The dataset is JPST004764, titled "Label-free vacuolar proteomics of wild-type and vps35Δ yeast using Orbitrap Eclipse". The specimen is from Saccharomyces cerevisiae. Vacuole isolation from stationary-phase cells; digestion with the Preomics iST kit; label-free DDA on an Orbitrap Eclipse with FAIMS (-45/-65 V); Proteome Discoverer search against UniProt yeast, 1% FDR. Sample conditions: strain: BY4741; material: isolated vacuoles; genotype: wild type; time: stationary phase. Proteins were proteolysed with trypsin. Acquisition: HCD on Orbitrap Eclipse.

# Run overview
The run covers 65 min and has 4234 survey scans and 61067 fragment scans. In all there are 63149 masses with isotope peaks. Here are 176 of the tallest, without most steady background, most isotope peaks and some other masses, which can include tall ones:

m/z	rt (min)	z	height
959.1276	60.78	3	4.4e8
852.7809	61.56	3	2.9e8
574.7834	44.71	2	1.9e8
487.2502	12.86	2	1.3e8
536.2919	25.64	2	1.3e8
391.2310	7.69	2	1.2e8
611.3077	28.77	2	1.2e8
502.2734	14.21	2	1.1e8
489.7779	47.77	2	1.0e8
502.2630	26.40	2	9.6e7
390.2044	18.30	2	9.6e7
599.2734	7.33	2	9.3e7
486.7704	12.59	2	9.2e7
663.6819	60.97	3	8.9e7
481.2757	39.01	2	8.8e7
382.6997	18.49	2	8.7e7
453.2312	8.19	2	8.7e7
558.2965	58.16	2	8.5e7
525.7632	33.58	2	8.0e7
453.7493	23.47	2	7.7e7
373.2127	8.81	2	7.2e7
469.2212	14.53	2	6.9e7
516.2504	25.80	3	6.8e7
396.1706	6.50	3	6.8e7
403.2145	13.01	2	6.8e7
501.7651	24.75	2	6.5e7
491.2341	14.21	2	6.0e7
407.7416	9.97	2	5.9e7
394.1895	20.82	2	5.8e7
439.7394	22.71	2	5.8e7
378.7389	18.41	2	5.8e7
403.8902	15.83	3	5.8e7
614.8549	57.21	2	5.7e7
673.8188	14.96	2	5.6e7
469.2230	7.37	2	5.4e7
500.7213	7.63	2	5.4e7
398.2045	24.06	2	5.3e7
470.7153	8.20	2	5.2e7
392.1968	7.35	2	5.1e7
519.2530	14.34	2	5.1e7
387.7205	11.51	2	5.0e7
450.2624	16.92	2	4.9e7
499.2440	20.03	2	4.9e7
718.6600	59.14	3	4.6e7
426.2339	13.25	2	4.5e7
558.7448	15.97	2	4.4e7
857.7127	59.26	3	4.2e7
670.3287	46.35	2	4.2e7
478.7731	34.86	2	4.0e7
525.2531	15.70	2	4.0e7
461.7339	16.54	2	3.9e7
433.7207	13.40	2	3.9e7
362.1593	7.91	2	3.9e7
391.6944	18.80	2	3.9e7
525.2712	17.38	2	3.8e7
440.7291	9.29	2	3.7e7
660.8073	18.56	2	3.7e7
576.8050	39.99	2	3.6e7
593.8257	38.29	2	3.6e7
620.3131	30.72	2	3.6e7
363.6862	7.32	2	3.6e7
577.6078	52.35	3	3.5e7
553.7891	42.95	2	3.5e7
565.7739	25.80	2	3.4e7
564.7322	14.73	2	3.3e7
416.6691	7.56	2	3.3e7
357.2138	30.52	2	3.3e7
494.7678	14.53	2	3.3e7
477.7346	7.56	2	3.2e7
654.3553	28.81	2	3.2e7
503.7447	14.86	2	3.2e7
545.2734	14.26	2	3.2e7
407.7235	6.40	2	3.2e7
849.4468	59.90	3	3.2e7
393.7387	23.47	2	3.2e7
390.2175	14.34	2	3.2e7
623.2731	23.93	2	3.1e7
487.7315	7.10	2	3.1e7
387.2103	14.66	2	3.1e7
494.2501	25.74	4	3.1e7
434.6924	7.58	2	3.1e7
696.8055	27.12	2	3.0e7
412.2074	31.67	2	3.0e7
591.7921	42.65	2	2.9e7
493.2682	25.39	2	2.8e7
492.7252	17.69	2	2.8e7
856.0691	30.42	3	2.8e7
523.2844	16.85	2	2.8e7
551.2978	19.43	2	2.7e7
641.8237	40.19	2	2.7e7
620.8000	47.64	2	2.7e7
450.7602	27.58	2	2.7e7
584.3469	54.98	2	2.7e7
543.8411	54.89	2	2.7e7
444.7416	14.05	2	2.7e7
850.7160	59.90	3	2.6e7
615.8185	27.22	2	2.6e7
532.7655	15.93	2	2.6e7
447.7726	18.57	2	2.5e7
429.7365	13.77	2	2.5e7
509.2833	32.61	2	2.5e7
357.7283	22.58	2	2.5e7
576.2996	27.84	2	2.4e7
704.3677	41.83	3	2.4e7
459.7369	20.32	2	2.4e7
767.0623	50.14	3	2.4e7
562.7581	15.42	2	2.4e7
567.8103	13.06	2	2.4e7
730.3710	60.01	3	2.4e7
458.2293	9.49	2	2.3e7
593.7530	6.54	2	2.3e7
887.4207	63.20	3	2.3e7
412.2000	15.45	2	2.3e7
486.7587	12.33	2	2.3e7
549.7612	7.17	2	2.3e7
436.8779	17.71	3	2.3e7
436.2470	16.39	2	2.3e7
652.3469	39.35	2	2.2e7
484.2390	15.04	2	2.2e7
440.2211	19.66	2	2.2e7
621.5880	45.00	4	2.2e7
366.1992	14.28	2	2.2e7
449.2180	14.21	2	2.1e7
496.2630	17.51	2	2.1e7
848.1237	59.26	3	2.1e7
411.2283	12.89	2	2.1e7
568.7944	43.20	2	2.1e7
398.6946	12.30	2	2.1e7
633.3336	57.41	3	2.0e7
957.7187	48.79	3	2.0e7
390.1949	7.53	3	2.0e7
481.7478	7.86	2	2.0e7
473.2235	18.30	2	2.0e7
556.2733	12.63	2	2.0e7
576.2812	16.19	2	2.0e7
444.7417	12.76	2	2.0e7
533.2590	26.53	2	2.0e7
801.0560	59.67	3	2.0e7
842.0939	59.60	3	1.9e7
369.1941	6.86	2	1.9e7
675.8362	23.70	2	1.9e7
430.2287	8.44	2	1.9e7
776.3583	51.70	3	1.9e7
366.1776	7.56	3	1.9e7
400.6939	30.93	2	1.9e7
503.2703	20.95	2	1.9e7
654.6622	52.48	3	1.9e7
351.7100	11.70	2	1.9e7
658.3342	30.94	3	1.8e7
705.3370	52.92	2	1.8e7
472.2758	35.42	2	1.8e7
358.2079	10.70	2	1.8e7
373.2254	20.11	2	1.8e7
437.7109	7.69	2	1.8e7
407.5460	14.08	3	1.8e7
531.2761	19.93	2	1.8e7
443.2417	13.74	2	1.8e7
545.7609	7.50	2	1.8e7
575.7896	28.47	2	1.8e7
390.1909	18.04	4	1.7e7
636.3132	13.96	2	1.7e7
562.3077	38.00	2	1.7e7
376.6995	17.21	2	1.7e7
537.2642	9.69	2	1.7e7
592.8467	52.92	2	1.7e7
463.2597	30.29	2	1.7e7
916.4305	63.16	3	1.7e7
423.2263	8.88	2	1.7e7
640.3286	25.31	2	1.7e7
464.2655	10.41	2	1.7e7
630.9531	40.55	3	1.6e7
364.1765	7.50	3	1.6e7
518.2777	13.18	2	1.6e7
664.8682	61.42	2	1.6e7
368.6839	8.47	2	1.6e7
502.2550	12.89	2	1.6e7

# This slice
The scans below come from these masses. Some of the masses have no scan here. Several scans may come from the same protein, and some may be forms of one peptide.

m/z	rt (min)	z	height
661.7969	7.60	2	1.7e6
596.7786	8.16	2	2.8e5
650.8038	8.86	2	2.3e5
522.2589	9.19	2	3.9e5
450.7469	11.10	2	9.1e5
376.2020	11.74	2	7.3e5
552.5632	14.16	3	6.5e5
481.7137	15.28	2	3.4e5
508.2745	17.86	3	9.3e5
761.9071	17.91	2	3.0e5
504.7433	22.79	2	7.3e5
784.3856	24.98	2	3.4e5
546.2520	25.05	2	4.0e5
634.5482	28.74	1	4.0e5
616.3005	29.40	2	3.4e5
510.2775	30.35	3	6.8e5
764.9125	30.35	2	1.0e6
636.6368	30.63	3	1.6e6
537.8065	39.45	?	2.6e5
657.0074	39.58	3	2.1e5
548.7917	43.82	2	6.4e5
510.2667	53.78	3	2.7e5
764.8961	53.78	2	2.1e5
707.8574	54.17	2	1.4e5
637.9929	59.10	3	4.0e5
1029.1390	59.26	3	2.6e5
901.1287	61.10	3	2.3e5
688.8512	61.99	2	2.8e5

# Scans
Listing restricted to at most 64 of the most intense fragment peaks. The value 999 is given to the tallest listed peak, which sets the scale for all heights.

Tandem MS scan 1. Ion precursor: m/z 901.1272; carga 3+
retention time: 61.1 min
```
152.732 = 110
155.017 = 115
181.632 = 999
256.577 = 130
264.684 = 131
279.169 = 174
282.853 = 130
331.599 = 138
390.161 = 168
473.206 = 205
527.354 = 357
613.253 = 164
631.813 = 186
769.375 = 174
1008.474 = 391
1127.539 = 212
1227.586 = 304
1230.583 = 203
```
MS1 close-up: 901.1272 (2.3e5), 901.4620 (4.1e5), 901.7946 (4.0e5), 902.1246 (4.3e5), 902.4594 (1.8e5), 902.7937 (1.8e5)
Fragment matches: nothing assigned
Possible peptides: unassigned

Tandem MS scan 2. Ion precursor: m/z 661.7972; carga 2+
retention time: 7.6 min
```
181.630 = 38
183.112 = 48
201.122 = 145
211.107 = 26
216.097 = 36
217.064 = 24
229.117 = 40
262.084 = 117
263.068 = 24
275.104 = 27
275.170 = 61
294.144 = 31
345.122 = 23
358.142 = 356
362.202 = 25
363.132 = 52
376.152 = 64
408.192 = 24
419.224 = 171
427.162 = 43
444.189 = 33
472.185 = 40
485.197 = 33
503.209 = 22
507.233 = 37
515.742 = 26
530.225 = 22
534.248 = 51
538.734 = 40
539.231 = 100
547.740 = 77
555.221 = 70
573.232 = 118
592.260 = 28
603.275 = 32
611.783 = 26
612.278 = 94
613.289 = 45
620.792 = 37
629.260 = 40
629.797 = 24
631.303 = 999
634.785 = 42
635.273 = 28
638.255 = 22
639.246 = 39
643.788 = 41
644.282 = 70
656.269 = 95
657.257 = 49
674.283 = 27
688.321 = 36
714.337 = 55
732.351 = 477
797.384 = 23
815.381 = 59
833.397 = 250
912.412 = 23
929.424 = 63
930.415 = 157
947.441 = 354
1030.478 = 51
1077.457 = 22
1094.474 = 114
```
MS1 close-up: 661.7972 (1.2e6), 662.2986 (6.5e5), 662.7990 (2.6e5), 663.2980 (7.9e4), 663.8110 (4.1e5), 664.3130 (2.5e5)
Fragment matches: 275.170 -> y3, 362.202 -> y4, 419.224 -> y5, 534.248 -> y6, 631.303 -> y7, 732.351 -> y8, 833.397 -> y9, 947.441 -> y10, 1094.474 -> y11, 547.740 -> y11²⁺, 229.117 -> b2, 376.152 -> b3, 613.289 -> y7-H2O, 714.337 -> y8-H2O, 815.381 -> y9-H2O, 929.424 -> y10-H2O, 930.415 -> y10-NH3, 1030.478 -> y11-CH4SO, 1077.457 -> y11-NH3, 515.742 -> y11-CH4SO²⁺, 538.734 -> y11-H2O²⁺, 539.231 -> y11-NH3²⁺, 211.107 -> b2-H2O, 358.142 -> b3-H2O, 472.185 -> b4-H2O, 573.232 -> b5-H2O, 674.283 -> b6-H2O, 201.122 -> a2, 629.797 -> precursor-CH4SO²⁺, 216.097 -> internal NT, 262.084 -> internal M[Oxidation]N, 345.122 -> internal M[Oxidation]NT-H2O, 363.132 -> internal M[Oxidation]NT, 485.197 -> internal PDGSGA
Possible peptides:
1. EVM[Oxidation]NTTPDGSGAK, confident, 99%
Protein: Vacuolar protein sorting/targeting protein VPS10 (PEP1, P32319)

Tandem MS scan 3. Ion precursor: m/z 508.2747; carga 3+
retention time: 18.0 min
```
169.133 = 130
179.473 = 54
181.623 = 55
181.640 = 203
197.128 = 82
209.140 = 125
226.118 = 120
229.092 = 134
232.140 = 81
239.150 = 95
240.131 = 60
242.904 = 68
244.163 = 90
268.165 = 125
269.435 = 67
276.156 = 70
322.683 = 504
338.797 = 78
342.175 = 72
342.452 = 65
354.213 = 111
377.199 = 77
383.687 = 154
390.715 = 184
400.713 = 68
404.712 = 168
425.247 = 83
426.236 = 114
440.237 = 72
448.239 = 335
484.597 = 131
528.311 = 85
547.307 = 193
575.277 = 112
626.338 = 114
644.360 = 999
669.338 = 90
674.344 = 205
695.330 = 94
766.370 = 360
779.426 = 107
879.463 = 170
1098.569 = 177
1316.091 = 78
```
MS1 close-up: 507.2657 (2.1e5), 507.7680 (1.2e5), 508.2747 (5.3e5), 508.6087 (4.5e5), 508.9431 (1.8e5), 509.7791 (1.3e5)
Fragment matches: 276.156 -> y2, 377.199 -> y3, 448.239 -> y4, 547.307 -> y5, 644.360 -> y6, 322.683 -> y6²⁺, 1098.569 -> y10, 484.597 -> y13³⁺, 425.247 -> b4, 766.370 -> b7, 383.687 -> b7²⁺, 879.463 -> b8, 440.237 -> b8²⁺, 626.338 -> y6-H2O, 669.338 -> y12-NH3²⁺, 169.133 -> internal PV-CO, 197.128 -> internal PV, 226.118 -> internal PQ, 268.165 -> internal PVA, 354.213 -> internal PQK, 695.330 -> internal PQKPED
Possible peptides:
1. APQKPEDIPVATEK, confident, 99%
Protein: Flavoprotein-like protein YCP4 (YCP4, P25349)

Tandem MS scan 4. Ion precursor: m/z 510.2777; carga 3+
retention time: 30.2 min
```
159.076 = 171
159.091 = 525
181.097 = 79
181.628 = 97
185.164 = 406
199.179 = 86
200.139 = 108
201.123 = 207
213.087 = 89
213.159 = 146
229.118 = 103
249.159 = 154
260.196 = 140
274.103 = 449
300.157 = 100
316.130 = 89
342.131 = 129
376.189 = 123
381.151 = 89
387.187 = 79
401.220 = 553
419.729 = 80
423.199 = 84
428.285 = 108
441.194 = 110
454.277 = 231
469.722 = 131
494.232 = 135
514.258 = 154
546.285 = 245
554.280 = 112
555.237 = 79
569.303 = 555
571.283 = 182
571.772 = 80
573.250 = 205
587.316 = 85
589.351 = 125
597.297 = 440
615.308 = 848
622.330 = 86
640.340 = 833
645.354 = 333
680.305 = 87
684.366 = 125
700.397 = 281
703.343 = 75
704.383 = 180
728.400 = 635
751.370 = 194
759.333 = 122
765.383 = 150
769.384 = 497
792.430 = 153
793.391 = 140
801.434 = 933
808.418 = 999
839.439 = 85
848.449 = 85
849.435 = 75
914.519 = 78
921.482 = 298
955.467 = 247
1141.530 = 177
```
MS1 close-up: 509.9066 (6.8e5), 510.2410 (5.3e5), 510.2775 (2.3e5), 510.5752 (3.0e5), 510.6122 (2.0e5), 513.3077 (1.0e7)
Fragment matches: 589.351 -> y5, 704.383 -> y6, 801.434 -> y7, 401.220 -> y7²⁺, 914.519 -> y8, 514.258 -> b4, 615.308 -> b5, 728.400 -> b6, 597.297 -> b5-H2O, 808.418 -> b7-NH3, 587.316 -> a5, 700.397 -> a6, 342.131 -> internal PDE, 441.194 -> internal PDEV, 554.280 -> internal PDEVL
Possible peptides:
1. RVEETLPDEVLTK, probable, 90%
Protein: Flavoprotein-like protein YCP4 (YCP4, P25349)

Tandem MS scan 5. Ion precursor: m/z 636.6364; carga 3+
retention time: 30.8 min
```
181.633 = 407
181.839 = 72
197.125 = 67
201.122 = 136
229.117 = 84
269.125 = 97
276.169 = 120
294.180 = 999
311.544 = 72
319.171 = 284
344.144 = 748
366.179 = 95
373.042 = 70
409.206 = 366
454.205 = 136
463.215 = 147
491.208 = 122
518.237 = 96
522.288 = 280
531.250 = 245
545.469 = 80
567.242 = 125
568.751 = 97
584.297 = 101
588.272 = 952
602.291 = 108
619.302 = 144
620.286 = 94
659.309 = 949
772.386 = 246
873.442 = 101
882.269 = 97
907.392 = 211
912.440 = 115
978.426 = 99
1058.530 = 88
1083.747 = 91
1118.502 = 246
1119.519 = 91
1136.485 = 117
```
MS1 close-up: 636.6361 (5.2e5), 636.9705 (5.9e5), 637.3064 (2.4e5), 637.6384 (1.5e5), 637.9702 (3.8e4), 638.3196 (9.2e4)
Fragment matches: 319.171 -> y3, 531.250 -> y5, 588.272 -> y6, 659.309 -> y7, 772.386 -> y8, 873.442 -> y9, 1058.530 -> y12, 229.117 -> b2, 366.179 -> b3, 567.242 -> b6, 907.392 -> b9, 454.205 -> b9²⁺, 978.426 -> b10, 518.237 -> b11²⁺, 568.751 -> b12²⁺, 912.440 -> y10-H2O, 1118.502 -> b12-H2O, 201.122 -> a2
Possible peptides:
1. EVHGGSPWGAGTLAGPDGSR, confident, 99%
Protein: Flavoprotein-like protein YCP4 (YCP4, P25349)

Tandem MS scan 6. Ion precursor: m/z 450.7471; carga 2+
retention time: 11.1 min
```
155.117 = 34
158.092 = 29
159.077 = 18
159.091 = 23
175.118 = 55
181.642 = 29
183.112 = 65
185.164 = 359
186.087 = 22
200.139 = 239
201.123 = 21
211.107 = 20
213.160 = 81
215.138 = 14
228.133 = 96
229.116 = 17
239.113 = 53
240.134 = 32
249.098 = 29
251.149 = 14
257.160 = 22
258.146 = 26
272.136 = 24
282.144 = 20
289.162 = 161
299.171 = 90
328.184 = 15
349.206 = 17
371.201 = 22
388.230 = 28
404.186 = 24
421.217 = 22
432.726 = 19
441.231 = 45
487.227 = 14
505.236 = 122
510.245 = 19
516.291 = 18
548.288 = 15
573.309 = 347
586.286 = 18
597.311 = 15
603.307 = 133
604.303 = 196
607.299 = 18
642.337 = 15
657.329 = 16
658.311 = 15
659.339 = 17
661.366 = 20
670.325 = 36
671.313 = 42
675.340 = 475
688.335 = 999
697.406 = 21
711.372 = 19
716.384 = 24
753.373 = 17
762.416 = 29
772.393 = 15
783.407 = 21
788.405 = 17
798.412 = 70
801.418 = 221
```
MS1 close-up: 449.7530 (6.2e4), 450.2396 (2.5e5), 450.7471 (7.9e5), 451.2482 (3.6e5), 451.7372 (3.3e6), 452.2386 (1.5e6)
Fragment matches: 175.118 -> y1, 388.230 -> y3, 516.291 -> y4, 573.309 -> y5, 688.335 -> y6, 801.418 -> y7, 213.160 -> b2, 328.184 -> b3, 158.092 -> y1-NH3, 257.160 -> y2-NH3, 371.201 -> y3-NH3, 670.325 -> y6-H2O, 671.313 -> y6-NH3, 783.407 -> y7-H2O, 185.164 -> a2, 186.087 -> internal GQ, 201.123 -> internal LD-CO, 229.116 -> internal LD
Possible peptides:
1. VLDGQNVR, confident, 99%
Protein: 2-oxoglutarate dehydrogenase, mitochondrial (KGD1, P20967)

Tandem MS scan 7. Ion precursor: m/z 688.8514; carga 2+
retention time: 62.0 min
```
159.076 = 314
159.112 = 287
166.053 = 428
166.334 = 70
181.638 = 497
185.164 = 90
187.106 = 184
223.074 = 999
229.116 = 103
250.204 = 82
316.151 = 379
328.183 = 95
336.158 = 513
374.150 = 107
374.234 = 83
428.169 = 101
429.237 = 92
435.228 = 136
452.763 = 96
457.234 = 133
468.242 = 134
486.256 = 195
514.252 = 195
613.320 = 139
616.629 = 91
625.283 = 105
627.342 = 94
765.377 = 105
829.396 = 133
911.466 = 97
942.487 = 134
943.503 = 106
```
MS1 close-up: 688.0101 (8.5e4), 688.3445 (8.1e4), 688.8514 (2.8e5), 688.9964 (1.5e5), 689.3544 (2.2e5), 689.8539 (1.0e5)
Fragment matches: 166.053 -> y1, 223.074 -> y2, 336.158 -> y3, 435.228 -> y4, 187.106 -> b2, 316.151 -> b3, 429.237 -> b4, 486.256 -> b5, 829.396 -> b8, 942.487 -> b9, 159.076 -> y2-CH4SO, 468.242 -> b5-H2O, 159.112 -> a2, 229.116 -> internal VE
Possible peptides:
1. SVELGVEDIVLGM[Oxidation], confident, 99%
Protein: 2-oxoglutarate dehydrogenase, mitochondrial (KGD1, P20967)

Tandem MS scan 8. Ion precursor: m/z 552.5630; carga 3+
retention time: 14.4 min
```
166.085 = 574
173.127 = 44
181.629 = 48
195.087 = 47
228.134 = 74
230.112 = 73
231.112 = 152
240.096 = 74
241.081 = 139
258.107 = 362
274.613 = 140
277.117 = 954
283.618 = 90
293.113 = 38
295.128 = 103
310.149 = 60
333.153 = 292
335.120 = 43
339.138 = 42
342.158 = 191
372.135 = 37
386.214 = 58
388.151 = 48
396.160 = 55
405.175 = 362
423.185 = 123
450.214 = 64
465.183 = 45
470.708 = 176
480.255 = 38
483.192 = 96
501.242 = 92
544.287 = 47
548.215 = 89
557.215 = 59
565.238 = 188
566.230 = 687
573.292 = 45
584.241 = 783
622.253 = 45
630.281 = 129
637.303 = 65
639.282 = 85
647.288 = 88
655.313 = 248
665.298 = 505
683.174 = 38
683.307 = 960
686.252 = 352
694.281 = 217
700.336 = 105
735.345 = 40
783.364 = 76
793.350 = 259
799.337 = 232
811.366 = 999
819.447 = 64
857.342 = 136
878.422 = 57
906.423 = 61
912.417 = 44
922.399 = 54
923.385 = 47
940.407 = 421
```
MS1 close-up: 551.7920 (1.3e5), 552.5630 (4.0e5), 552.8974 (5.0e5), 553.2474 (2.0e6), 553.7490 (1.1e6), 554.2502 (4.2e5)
Fragment matches: 450.214 -> y4, 565.238 -> y5, 694.281 -> y6, 857.342 -> y7, 372.135 -> b3, 557.215 -> b5, 686.252 -> b6, 799.337 -> b7, 386.214 -> y4-CH4SO, 501.242 -> y5-CH4SO, 548.215 -> y5-NH3, 274.613 -> y5-NH3²⁺, 630.281 -> y6-CH4SO, 793.350 -> y7-CH4SO, 906.423 -> y8-CH4SO, 622.253 -> b6-CH4SO, 335.120 -> b6-NH3²⁺, 735.345 -> b7-CH4SO
Possible peptides:
1. HSM[Oxidation]QGEIYEDAM[Oxidation]GR, probable, 90%
Protein: Vacuolar protein sorting/targeting protein VPS10 (PEP1, P32319)

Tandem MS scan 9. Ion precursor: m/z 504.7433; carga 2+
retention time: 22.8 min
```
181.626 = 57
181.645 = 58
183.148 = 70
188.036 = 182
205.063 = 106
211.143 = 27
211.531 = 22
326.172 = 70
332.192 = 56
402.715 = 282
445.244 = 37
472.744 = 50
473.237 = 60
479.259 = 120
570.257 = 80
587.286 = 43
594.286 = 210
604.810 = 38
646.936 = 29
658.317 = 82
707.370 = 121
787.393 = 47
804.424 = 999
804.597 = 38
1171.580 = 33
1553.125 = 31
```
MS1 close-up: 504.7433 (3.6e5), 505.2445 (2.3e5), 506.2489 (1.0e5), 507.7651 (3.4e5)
Fragment matches: 332.192 -> y3, 479.259 -> y4, 594.286 -> y5, 707.370 -> y6, 804.424 -> y7, 402.715 -> y7²⁺, 205.063 -> b2, 787.393 -> y7-NH3, 472.744 -> precursor-CH4SO²⁺, 183.148 -> internal PL-CO, 211.143 -> internal PL, 326.172 -> internal PLD, 473.237 -> internal PLDF, 658.317 -> internal PLDFNA
Possible peptides:
1. GM[Oxidation]PLDFNAK, confident, 99%
Protein: Vacuolar protein sorting/targeting protein VPS10 (PEP1, P32319)

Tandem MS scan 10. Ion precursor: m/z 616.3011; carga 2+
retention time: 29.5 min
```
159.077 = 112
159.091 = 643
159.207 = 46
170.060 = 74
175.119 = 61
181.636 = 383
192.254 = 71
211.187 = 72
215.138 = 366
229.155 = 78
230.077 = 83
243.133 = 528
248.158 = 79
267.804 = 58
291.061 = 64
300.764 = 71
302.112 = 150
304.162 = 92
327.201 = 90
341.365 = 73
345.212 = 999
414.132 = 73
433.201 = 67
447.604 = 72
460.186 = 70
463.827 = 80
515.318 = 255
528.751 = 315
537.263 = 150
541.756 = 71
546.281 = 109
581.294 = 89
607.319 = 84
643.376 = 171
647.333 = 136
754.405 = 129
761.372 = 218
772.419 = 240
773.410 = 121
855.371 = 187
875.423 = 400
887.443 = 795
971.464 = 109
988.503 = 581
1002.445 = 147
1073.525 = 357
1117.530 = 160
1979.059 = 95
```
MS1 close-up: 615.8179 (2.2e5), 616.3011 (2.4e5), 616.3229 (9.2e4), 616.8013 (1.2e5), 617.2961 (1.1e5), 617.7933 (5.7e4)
Fragment matches: 248.158 -> y2, 345.212 -> y3, 515.318 -> y5, 643.376 -> y6, 772.419 -> y7, 887.443 -> y8, 1073.525 -> y9, 537.263 -> y9²⁺, 159.077 -> b2, 460.186 -> b4, 327.201 -> y3-H2O, 754.405 -> y7-H2O, 528.751 -> y9-NH3²⁺, 302.112 -> internal WD, 159.091 -> imm W
Possible peptides:
1. SAWDEQGLPTK, confident, 99%
Protein: Cysteine--tRNA ligase (YNL247W, P53852)

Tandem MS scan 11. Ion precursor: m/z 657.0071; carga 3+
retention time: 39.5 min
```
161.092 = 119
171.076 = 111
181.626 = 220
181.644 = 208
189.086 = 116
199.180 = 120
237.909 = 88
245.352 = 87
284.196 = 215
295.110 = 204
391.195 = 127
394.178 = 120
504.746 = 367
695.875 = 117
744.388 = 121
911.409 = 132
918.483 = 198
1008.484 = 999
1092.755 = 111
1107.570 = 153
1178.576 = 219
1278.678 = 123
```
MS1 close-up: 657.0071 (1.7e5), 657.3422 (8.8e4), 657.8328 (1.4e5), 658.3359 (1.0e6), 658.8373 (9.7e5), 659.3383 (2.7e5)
Fragment matches: 1008.484 -> y8, 504.746 -> y8²⁺, 1107.570 -> y9, 1178.576 -> y10, 695.875 -> y12²⁺, 189.086 -> b2, 171.076 -> b2-H2O, 161.092 -> a2, 284.196 -> internal IVA, 391.195 -> internal GGYI
Possible peptides:
1. STGGYIIVAVPHENNELR, probable, 90%
Protein: Vacuolar protein sorting/targeting protein VPS10 (PEP1, P32319)

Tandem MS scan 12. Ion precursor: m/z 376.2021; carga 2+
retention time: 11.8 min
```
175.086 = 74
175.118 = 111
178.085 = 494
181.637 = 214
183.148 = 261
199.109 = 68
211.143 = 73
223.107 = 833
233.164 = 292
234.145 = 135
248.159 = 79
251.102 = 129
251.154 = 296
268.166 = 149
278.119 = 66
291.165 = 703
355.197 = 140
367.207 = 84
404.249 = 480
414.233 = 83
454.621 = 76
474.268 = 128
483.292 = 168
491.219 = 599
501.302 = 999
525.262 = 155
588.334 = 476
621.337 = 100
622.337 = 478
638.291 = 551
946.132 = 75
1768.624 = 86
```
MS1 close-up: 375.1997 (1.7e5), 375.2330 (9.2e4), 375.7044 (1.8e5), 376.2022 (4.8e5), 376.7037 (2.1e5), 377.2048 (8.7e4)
Fragment matches: 234.145 -> y2, 291.165 -> y3, 404.249 -> y4, 501.302 -> y5, 251.154 -> y5²⁺, 588.334 -> y6, 251.102 -> b2, 483.292 -> y5-H2O, 223.107 -> a2, 183.148 -> internal PL-CO, 211.143 -> internal PL, 268.166 -> internal PLG, 355.197 -> internal SPLG
Possible peptides:
1. YSPLGSK, confident, 99%
Protein: Vacuolar protein sorting/targeting protein VPS10 (PEP1, P32319)

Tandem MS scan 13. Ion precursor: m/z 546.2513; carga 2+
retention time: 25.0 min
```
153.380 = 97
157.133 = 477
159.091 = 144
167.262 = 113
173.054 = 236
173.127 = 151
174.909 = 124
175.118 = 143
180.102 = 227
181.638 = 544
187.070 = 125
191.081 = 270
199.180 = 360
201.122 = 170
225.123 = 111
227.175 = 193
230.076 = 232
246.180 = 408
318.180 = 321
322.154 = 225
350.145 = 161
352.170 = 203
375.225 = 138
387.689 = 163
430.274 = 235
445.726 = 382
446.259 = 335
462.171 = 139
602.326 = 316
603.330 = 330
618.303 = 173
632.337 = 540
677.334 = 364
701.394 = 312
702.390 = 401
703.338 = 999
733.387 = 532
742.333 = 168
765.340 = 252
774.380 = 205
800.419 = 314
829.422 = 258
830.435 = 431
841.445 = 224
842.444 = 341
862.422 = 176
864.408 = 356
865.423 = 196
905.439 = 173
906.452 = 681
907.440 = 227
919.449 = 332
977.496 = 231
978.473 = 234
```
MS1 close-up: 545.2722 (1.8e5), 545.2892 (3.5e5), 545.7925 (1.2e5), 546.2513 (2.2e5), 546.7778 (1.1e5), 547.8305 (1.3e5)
Fragment matches: 246.180 -> y2, 375.225 -> y3, 446.259 -> y4, 632.337 -> y5, 733.387 -> y6, 862.422 -> y7, 919.449 -> y8, 173.054 -> b2, 230.076 -> b3, 159.091 -> imm W
Possible peptides:
1. DGGETWAEVK, confident, 99%
Protein: Vacuolar protein sorting/targeting protein VPS10 (PEP1, P32319)

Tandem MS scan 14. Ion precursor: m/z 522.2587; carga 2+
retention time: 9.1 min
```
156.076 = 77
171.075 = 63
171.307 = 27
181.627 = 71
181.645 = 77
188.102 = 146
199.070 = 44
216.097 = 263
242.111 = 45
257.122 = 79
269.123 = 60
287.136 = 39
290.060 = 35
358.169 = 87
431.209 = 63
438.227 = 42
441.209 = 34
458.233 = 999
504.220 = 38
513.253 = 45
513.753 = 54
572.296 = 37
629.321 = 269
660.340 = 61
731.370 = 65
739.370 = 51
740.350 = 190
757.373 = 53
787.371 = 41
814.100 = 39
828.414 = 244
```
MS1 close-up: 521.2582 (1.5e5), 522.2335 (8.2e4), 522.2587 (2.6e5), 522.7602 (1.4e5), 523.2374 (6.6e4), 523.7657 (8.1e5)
Fragment matches: 156.076 -> y1, 257.122 -> y2, 358.169 -> y3, 572.296 -> y5, 629.321 -> y6, 757.373 -> y7, 828.414 -> y8, 216.097 -> b2, 287.136 -> b3, 739.370 -> y7-H2O, 740.350 -> y7-NH3, 199.070 -> b2-NH3, 269.123 -> b3-H2O, 188.102 -> a2, 513.253 -> precursor-H2O²⁺, 513.753 -> precursor-H2O²⁺ M+1
Possible peptides:
1. NTAQGTLTTH, confident, 99%
Protein: Probable ferric reductase transmembrane component 8 (FRE8, Q12209)

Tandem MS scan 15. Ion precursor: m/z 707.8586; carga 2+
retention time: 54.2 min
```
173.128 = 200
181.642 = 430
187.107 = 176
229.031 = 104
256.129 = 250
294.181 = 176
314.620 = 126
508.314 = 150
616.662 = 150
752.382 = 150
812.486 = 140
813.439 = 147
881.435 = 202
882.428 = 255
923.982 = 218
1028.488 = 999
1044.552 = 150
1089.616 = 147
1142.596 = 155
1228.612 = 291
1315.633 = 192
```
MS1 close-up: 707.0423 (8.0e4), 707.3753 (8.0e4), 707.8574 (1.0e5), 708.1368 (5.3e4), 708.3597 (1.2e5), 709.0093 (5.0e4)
Fragment matches: 294.181 -> y2, 508.314 -> y4, 752.382 -> y6, 881.435 -> y7, 1028.488 -> y8, 1228.612 -> y10, 1315.633 -> y11, 187.107 -> b2, 256.129 -> b3-H2O
Possible peptides:
1. VSSIFEDETLFK, confident, 99%
Protein: Serine/threonine-protein kinase/endoribonuclease IRE1 (IRE1, P32361)

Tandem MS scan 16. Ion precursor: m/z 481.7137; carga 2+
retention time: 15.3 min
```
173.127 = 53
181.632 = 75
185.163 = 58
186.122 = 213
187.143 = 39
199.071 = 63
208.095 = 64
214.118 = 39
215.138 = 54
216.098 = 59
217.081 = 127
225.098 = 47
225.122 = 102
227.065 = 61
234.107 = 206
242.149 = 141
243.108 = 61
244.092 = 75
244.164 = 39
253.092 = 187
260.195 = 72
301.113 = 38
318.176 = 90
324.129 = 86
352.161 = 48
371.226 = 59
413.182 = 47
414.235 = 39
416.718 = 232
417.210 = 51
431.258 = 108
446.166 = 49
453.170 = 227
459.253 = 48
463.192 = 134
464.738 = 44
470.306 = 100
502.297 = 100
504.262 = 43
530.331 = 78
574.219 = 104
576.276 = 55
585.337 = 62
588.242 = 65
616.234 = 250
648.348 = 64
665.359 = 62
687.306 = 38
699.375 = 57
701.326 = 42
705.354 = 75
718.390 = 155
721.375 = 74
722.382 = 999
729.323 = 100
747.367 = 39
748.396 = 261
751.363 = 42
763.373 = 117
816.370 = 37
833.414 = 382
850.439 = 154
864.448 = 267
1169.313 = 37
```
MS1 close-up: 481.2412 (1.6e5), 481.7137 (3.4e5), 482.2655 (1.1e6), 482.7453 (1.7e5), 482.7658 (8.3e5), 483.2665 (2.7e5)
Fragment matches: 234.107 -> y2, 253.092 -> b2, 324.129 -> b3, 453.170 -> b4, 616.234 -> b5, 729.323 -> b6, 216.098 -> y2-H2O, 217.081 -> y2-NH3, 225.098 -> a2, 588.242 -> a5, 701.326 -> a6
Possible peptides:
1. DHAEYLSQ, probable, 95%
Protein: Probable ferric reductase transmembrane component 8 (FRE8, Q12209)

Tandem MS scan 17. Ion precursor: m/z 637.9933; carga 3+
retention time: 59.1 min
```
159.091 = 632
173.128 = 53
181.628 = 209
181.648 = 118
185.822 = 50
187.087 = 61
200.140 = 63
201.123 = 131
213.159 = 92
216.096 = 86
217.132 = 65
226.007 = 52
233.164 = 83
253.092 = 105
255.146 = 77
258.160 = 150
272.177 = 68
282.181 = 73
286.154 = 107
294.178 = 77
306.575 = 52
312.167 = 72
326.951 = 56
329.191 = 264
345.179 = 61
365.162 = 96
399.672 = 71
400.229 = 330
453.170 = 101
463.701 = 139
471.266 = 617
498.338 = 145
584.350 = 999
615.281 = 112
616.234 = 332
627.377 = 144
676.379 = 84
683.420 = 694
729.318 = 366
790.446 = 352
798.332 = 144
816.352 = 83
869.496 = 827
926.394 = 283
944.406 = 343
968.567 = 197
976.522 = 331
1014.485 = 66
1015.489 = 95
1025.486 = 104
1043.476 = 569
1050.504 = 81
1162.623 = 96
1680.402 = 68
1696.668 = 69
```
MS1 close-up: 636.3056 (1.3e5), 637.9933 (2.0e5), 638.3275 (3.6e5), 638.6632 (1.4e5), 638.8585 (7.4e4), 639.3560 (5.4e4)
Against scan 16, this peptide measures about 949.55 Da heavier. Shared peaks include scan 16's b2, b4, b5 and b6.
Fragment matches: 329.191 -> y3, 400.229 -> y4, 471.266 -> y5, 584.350 -> y6, 683.420 -> y7, 869.496 -> y8, 968.567 -> y9, 253.092 -> b2, 453.170 -> b4, 616.234 -> b5, 729.318 -> b6, 365.162 -> b6²⁺, 816.352 -> b7, 944.406 -> b8, 1043.476 -> b9, 615.281 -> b10²⁺, 255.146 -> y2-NH3, 312.167 -> y3-NH3, 798.332 -> b7-H2O, 399.672 -> b7-H2O²⁺, 926.394 -> b8-H2O, 463.701 -> b8-H2O²⁺, 173.128 -> internal LS-CO, 201.123 -> internal LS, 213.159 -> internal VL, 216.096 -> internal SQ, 258.160 -> internal VW-CO, 286.154 -> internal VW, 159.091 -> imm W
Possible peptides:
1. DHAEYLSQVWVLAAGPR, confident, 99%
Protein: Probable ferric reductase transmembrane component 8 (FRE8, Q12209)

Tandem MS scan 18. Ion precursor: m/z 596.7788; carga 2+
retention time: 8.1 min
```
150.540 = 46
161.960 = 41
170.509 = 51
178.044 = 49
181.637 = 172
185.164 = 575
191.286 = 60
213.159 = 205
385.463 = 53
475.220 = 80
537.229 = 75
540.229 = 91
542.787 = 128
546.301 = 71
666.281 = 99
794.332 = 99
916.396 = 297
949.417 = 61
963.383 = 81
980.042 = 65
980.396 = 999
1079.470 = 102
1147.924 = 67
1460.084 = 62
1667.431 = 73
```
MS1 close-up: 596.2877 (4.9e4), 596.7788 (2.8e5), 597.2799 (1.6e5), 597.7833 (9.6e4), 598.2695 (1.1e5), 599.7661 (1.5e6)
Fragment matches: 537.229 -> y4, 666.281 -> y5, 794.332 -> y6, 980.396 -> y8, 1079.470 -> y9, 540.229 -> y9²⁺, 213.159 -> b2, 916.396 -> y8-CH4SO, 963.383 -> y8-NH3, 185.164 -> a2
Possible peptides:
1. IVGEQEM[Oxidation]NEK, confident, 99%
Protein: Threonine--tRNA ligase, cytoplasmic (THS1, P04801)

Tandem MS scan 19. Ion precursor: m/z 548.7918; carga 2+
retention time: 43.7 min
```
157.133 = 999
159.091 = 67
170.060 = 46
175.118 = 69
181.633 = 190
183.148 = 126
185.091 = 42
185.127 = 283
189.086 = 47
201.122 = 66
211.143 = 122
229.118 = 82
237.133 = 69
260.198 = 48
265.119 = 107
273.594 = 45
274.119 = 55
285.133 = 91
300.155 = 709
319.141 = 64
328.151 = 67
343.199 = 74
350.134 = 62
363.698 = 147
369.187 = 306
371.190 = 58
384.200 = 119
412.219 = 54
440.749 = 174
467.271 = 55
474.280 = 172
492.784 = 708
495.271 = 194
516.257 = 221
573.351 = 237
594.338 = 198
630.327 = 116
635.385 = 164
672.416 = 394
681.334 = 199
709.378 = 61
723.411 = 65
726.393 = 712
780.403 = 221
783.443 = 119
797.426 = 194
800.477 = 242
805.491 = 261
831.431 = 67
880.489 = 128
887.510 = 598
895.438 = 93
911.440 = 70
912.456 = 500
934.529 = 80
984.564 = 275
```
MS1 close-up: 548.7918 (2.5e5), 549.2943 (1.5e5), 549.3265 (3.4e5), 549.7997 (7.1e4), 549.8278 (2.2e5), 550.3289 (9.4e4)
Fragment matches: 369.187 -> y3, 516.257 -> y4, 726.393 -> y6, 363.698 -> y6²⁺, 797.426 -> y7, 912.456 -> y8, 185.127 -> b2, 300.155 -> b3, 371.190 -> b4, 709.378 -> y6-NH3, 780.403 -> y7-NH3, 895.438 -> y8-NH3, 157.133 -> a2, 343.199 -> a4, 183.148 -> internal PI-CO, 201.122 -> internal ID-CO, 211.143 -> internal PI, 229.118 -> internal ID, 237.133 -> internal HV, 285.133 -> internal FH, 384.200 -> internal FHV, 495.271 -> internal PIFH, 594.338 -> internal PIFHV
Possible peptides:
1. AIDAPIFHVN, confident, 99%
Protein: 2-oxoglutarate dehydrogenase, mitochondrial (KGD1, P20967)

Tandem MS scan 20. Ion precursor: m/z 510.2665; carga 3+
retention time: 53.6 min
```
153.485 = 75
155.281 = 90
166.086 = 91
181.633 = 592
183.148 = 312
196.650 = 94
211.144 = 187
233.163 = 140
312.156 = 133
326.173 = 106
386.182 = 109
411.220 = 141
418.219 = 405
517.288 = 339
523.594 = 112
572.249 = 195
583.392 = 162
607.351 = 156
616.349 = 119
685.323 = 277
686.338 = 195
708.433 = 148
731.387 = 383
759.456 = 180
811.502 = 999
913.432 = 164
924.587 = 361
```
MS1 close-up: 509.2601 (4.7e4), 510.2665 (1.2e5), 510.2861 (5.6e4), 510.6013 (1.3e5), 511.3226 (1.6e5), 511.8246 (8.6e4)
Fragment matches: 418.219 -> y3, 517.288 -> y4, 616.349 -> y5, 731.387 -> y6, 386.182 -> b3, 572.249 -> b5, 685.323 -> b6, 913.432 -> b8
Possible peptides:
1. FHTDAIIDVVGWR, confident, 99%
Protein: 2-oxoglutarate dehydrogenase, mitochondrial (KGD1, P20967)

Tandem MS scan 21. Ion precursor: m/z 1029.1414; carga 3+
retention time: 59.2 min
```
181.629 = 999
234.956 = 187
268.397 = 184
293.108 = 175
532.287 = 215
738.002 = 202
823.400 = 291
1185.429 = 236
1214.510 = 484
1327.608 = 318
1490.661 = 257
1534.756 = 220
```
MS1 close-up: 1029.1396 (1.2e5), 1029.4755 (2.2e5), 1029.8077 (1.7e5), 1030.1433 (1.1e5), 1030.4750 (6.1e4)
Fragment matches: 532.287 -> y4, 823.400 -> y6, 1214.510 -> y9, 1327.608 -> y10, 1490.661 -> y11
Possible peptides:
1. LATTGTDNFLSTSNATYIDEM[Oxidation]YQAWQK, possible, 60%
Protein: 2-oxoglutarate dehydrogenase, mitochondrial (KGD1, P20967), if the peptide is right

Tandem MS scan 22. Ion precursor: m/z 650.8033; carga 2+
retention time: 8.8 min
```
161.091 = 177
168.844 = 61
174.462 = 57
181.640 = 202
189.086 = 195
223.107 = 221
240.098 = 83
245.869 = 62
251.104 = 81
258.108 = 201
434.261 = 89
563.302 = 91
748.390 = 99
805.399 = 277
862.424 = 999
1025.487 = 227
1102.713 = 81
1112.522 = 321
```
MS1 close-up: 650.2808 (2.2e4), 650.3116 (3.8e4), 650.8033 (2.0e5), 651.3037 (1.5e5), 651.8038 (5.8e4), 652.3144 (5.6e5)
Fragment matches: 434.261 -> y4, 563.302 -> y5, 748.390 -> y7, 805.399 -> y8, 862.424 -> y9, 1025.487 -> y10, 1112.522 -> y11, 189.086 -> b2, 258.108 -> b3-H2O, 161.091 -> a2, 223.107 -> internal SY-CO, 251.104 -> internal SY
Possible peptides:
1. TSSYGGGQESTVK, confident, 99%
Protein: Flavoprotein-like protein YCP4 (YCP4, P25349)

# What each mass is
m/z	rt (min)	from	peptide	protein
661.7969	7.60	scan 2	EVM[Oxidation]NTTPDGSGAK	PEP1
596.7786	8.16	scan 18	IVGEQEM[Oxidation]NEK	THS1
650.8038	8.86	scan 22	TSSYGGGQESTVK	YCP4
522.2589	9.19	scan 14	NTAQGTLTTH	FRE8
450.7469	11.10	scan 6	VLDGQNVR	KGD1
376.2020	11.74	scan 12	YSPLGSK	PEP1
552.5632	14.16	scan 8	HSM[Oxidation]QGEIYEDAM[Oxidation]GR	PEP1
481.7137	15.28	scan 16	DHAEYLSQ	FRE8
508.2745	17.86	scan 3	APQKPEDIPVATEK	YCP4
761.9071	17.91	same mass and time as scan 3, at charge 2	APQKPEDIPVATEK	YCP4
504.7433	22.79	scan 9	GM[Oxidation]PLDFNAK	PEP1
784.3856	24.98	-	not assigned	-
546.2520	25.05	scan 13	DGGETWAEVK	PEP1
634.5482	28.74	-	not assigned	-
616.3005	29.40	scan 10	SAWDEQGLPTK	YNL247W
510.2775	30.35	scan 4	RVEETLPDEVLTK	YCP4
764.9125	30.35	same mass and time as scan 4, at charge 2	RVEETLPDEVLTK	YCP4
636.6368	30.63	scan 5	EVHGGSPWGAGTLAGPDGSR	YCP4
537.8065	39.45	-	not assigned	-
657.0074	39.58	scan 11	STGGYIIVAVPHENNELR	PEP1
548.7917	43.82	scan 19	AIDAPIFHVN	KGD1
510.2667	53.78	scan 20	FHTDAIIDVVGWR	KGD1
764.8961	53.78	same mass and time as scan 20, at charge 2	FHTDAIIDVVGWR	KGD1
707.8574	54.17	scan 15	VSSIFEDETLFK	IRE1
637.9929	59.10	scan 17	DHAEYLSQVWVLAAGPR	FRE8
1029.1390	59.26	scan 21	LATTGTDNFLSTSNATYIDEM[Oxidation]YQAWQK (uncertain)	KGD1, if the peptide is right
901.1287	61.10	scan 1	not assigned	-
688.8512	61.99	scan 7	SVELGVEDIVLGM[Oxidation]	KGD1

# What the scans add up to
- Scans 2, 8, 9, 11, 12 and 13: 6 peptides of Vacuolar protein sorting/targeting protein VPS10 (PEP1, P32319). These scans cover residues 317-330, 555-567, 827-835, 933-950, 1147-1156 and 1262-1268 of its 1579 residues.
- Scans 3, 4, 5 and 22: 4 peptides of Flavoprotein-like protein YCP4 (YCP4, P25349). These scans cover residues 37-49, 52-65, 115-127 and 157-176 of its 247 residues.
- Scans 6, 7, 19 and 20: 4 peptides of 2-oxoglutarate dehydrogenase, mitochondrial (KGD1, P20967). These scans cover residues 291-303, 462-471, 492-504 and 660-667 of its 1014 residues. Scan 21 may belong here too.
- Scans 14, 16 and 17: 3 peptides of Probable ferric reductase transmembrane component 8 (FRE8, Q12209). These scans cover residues 560-569 and 646-662 of its 686 residues.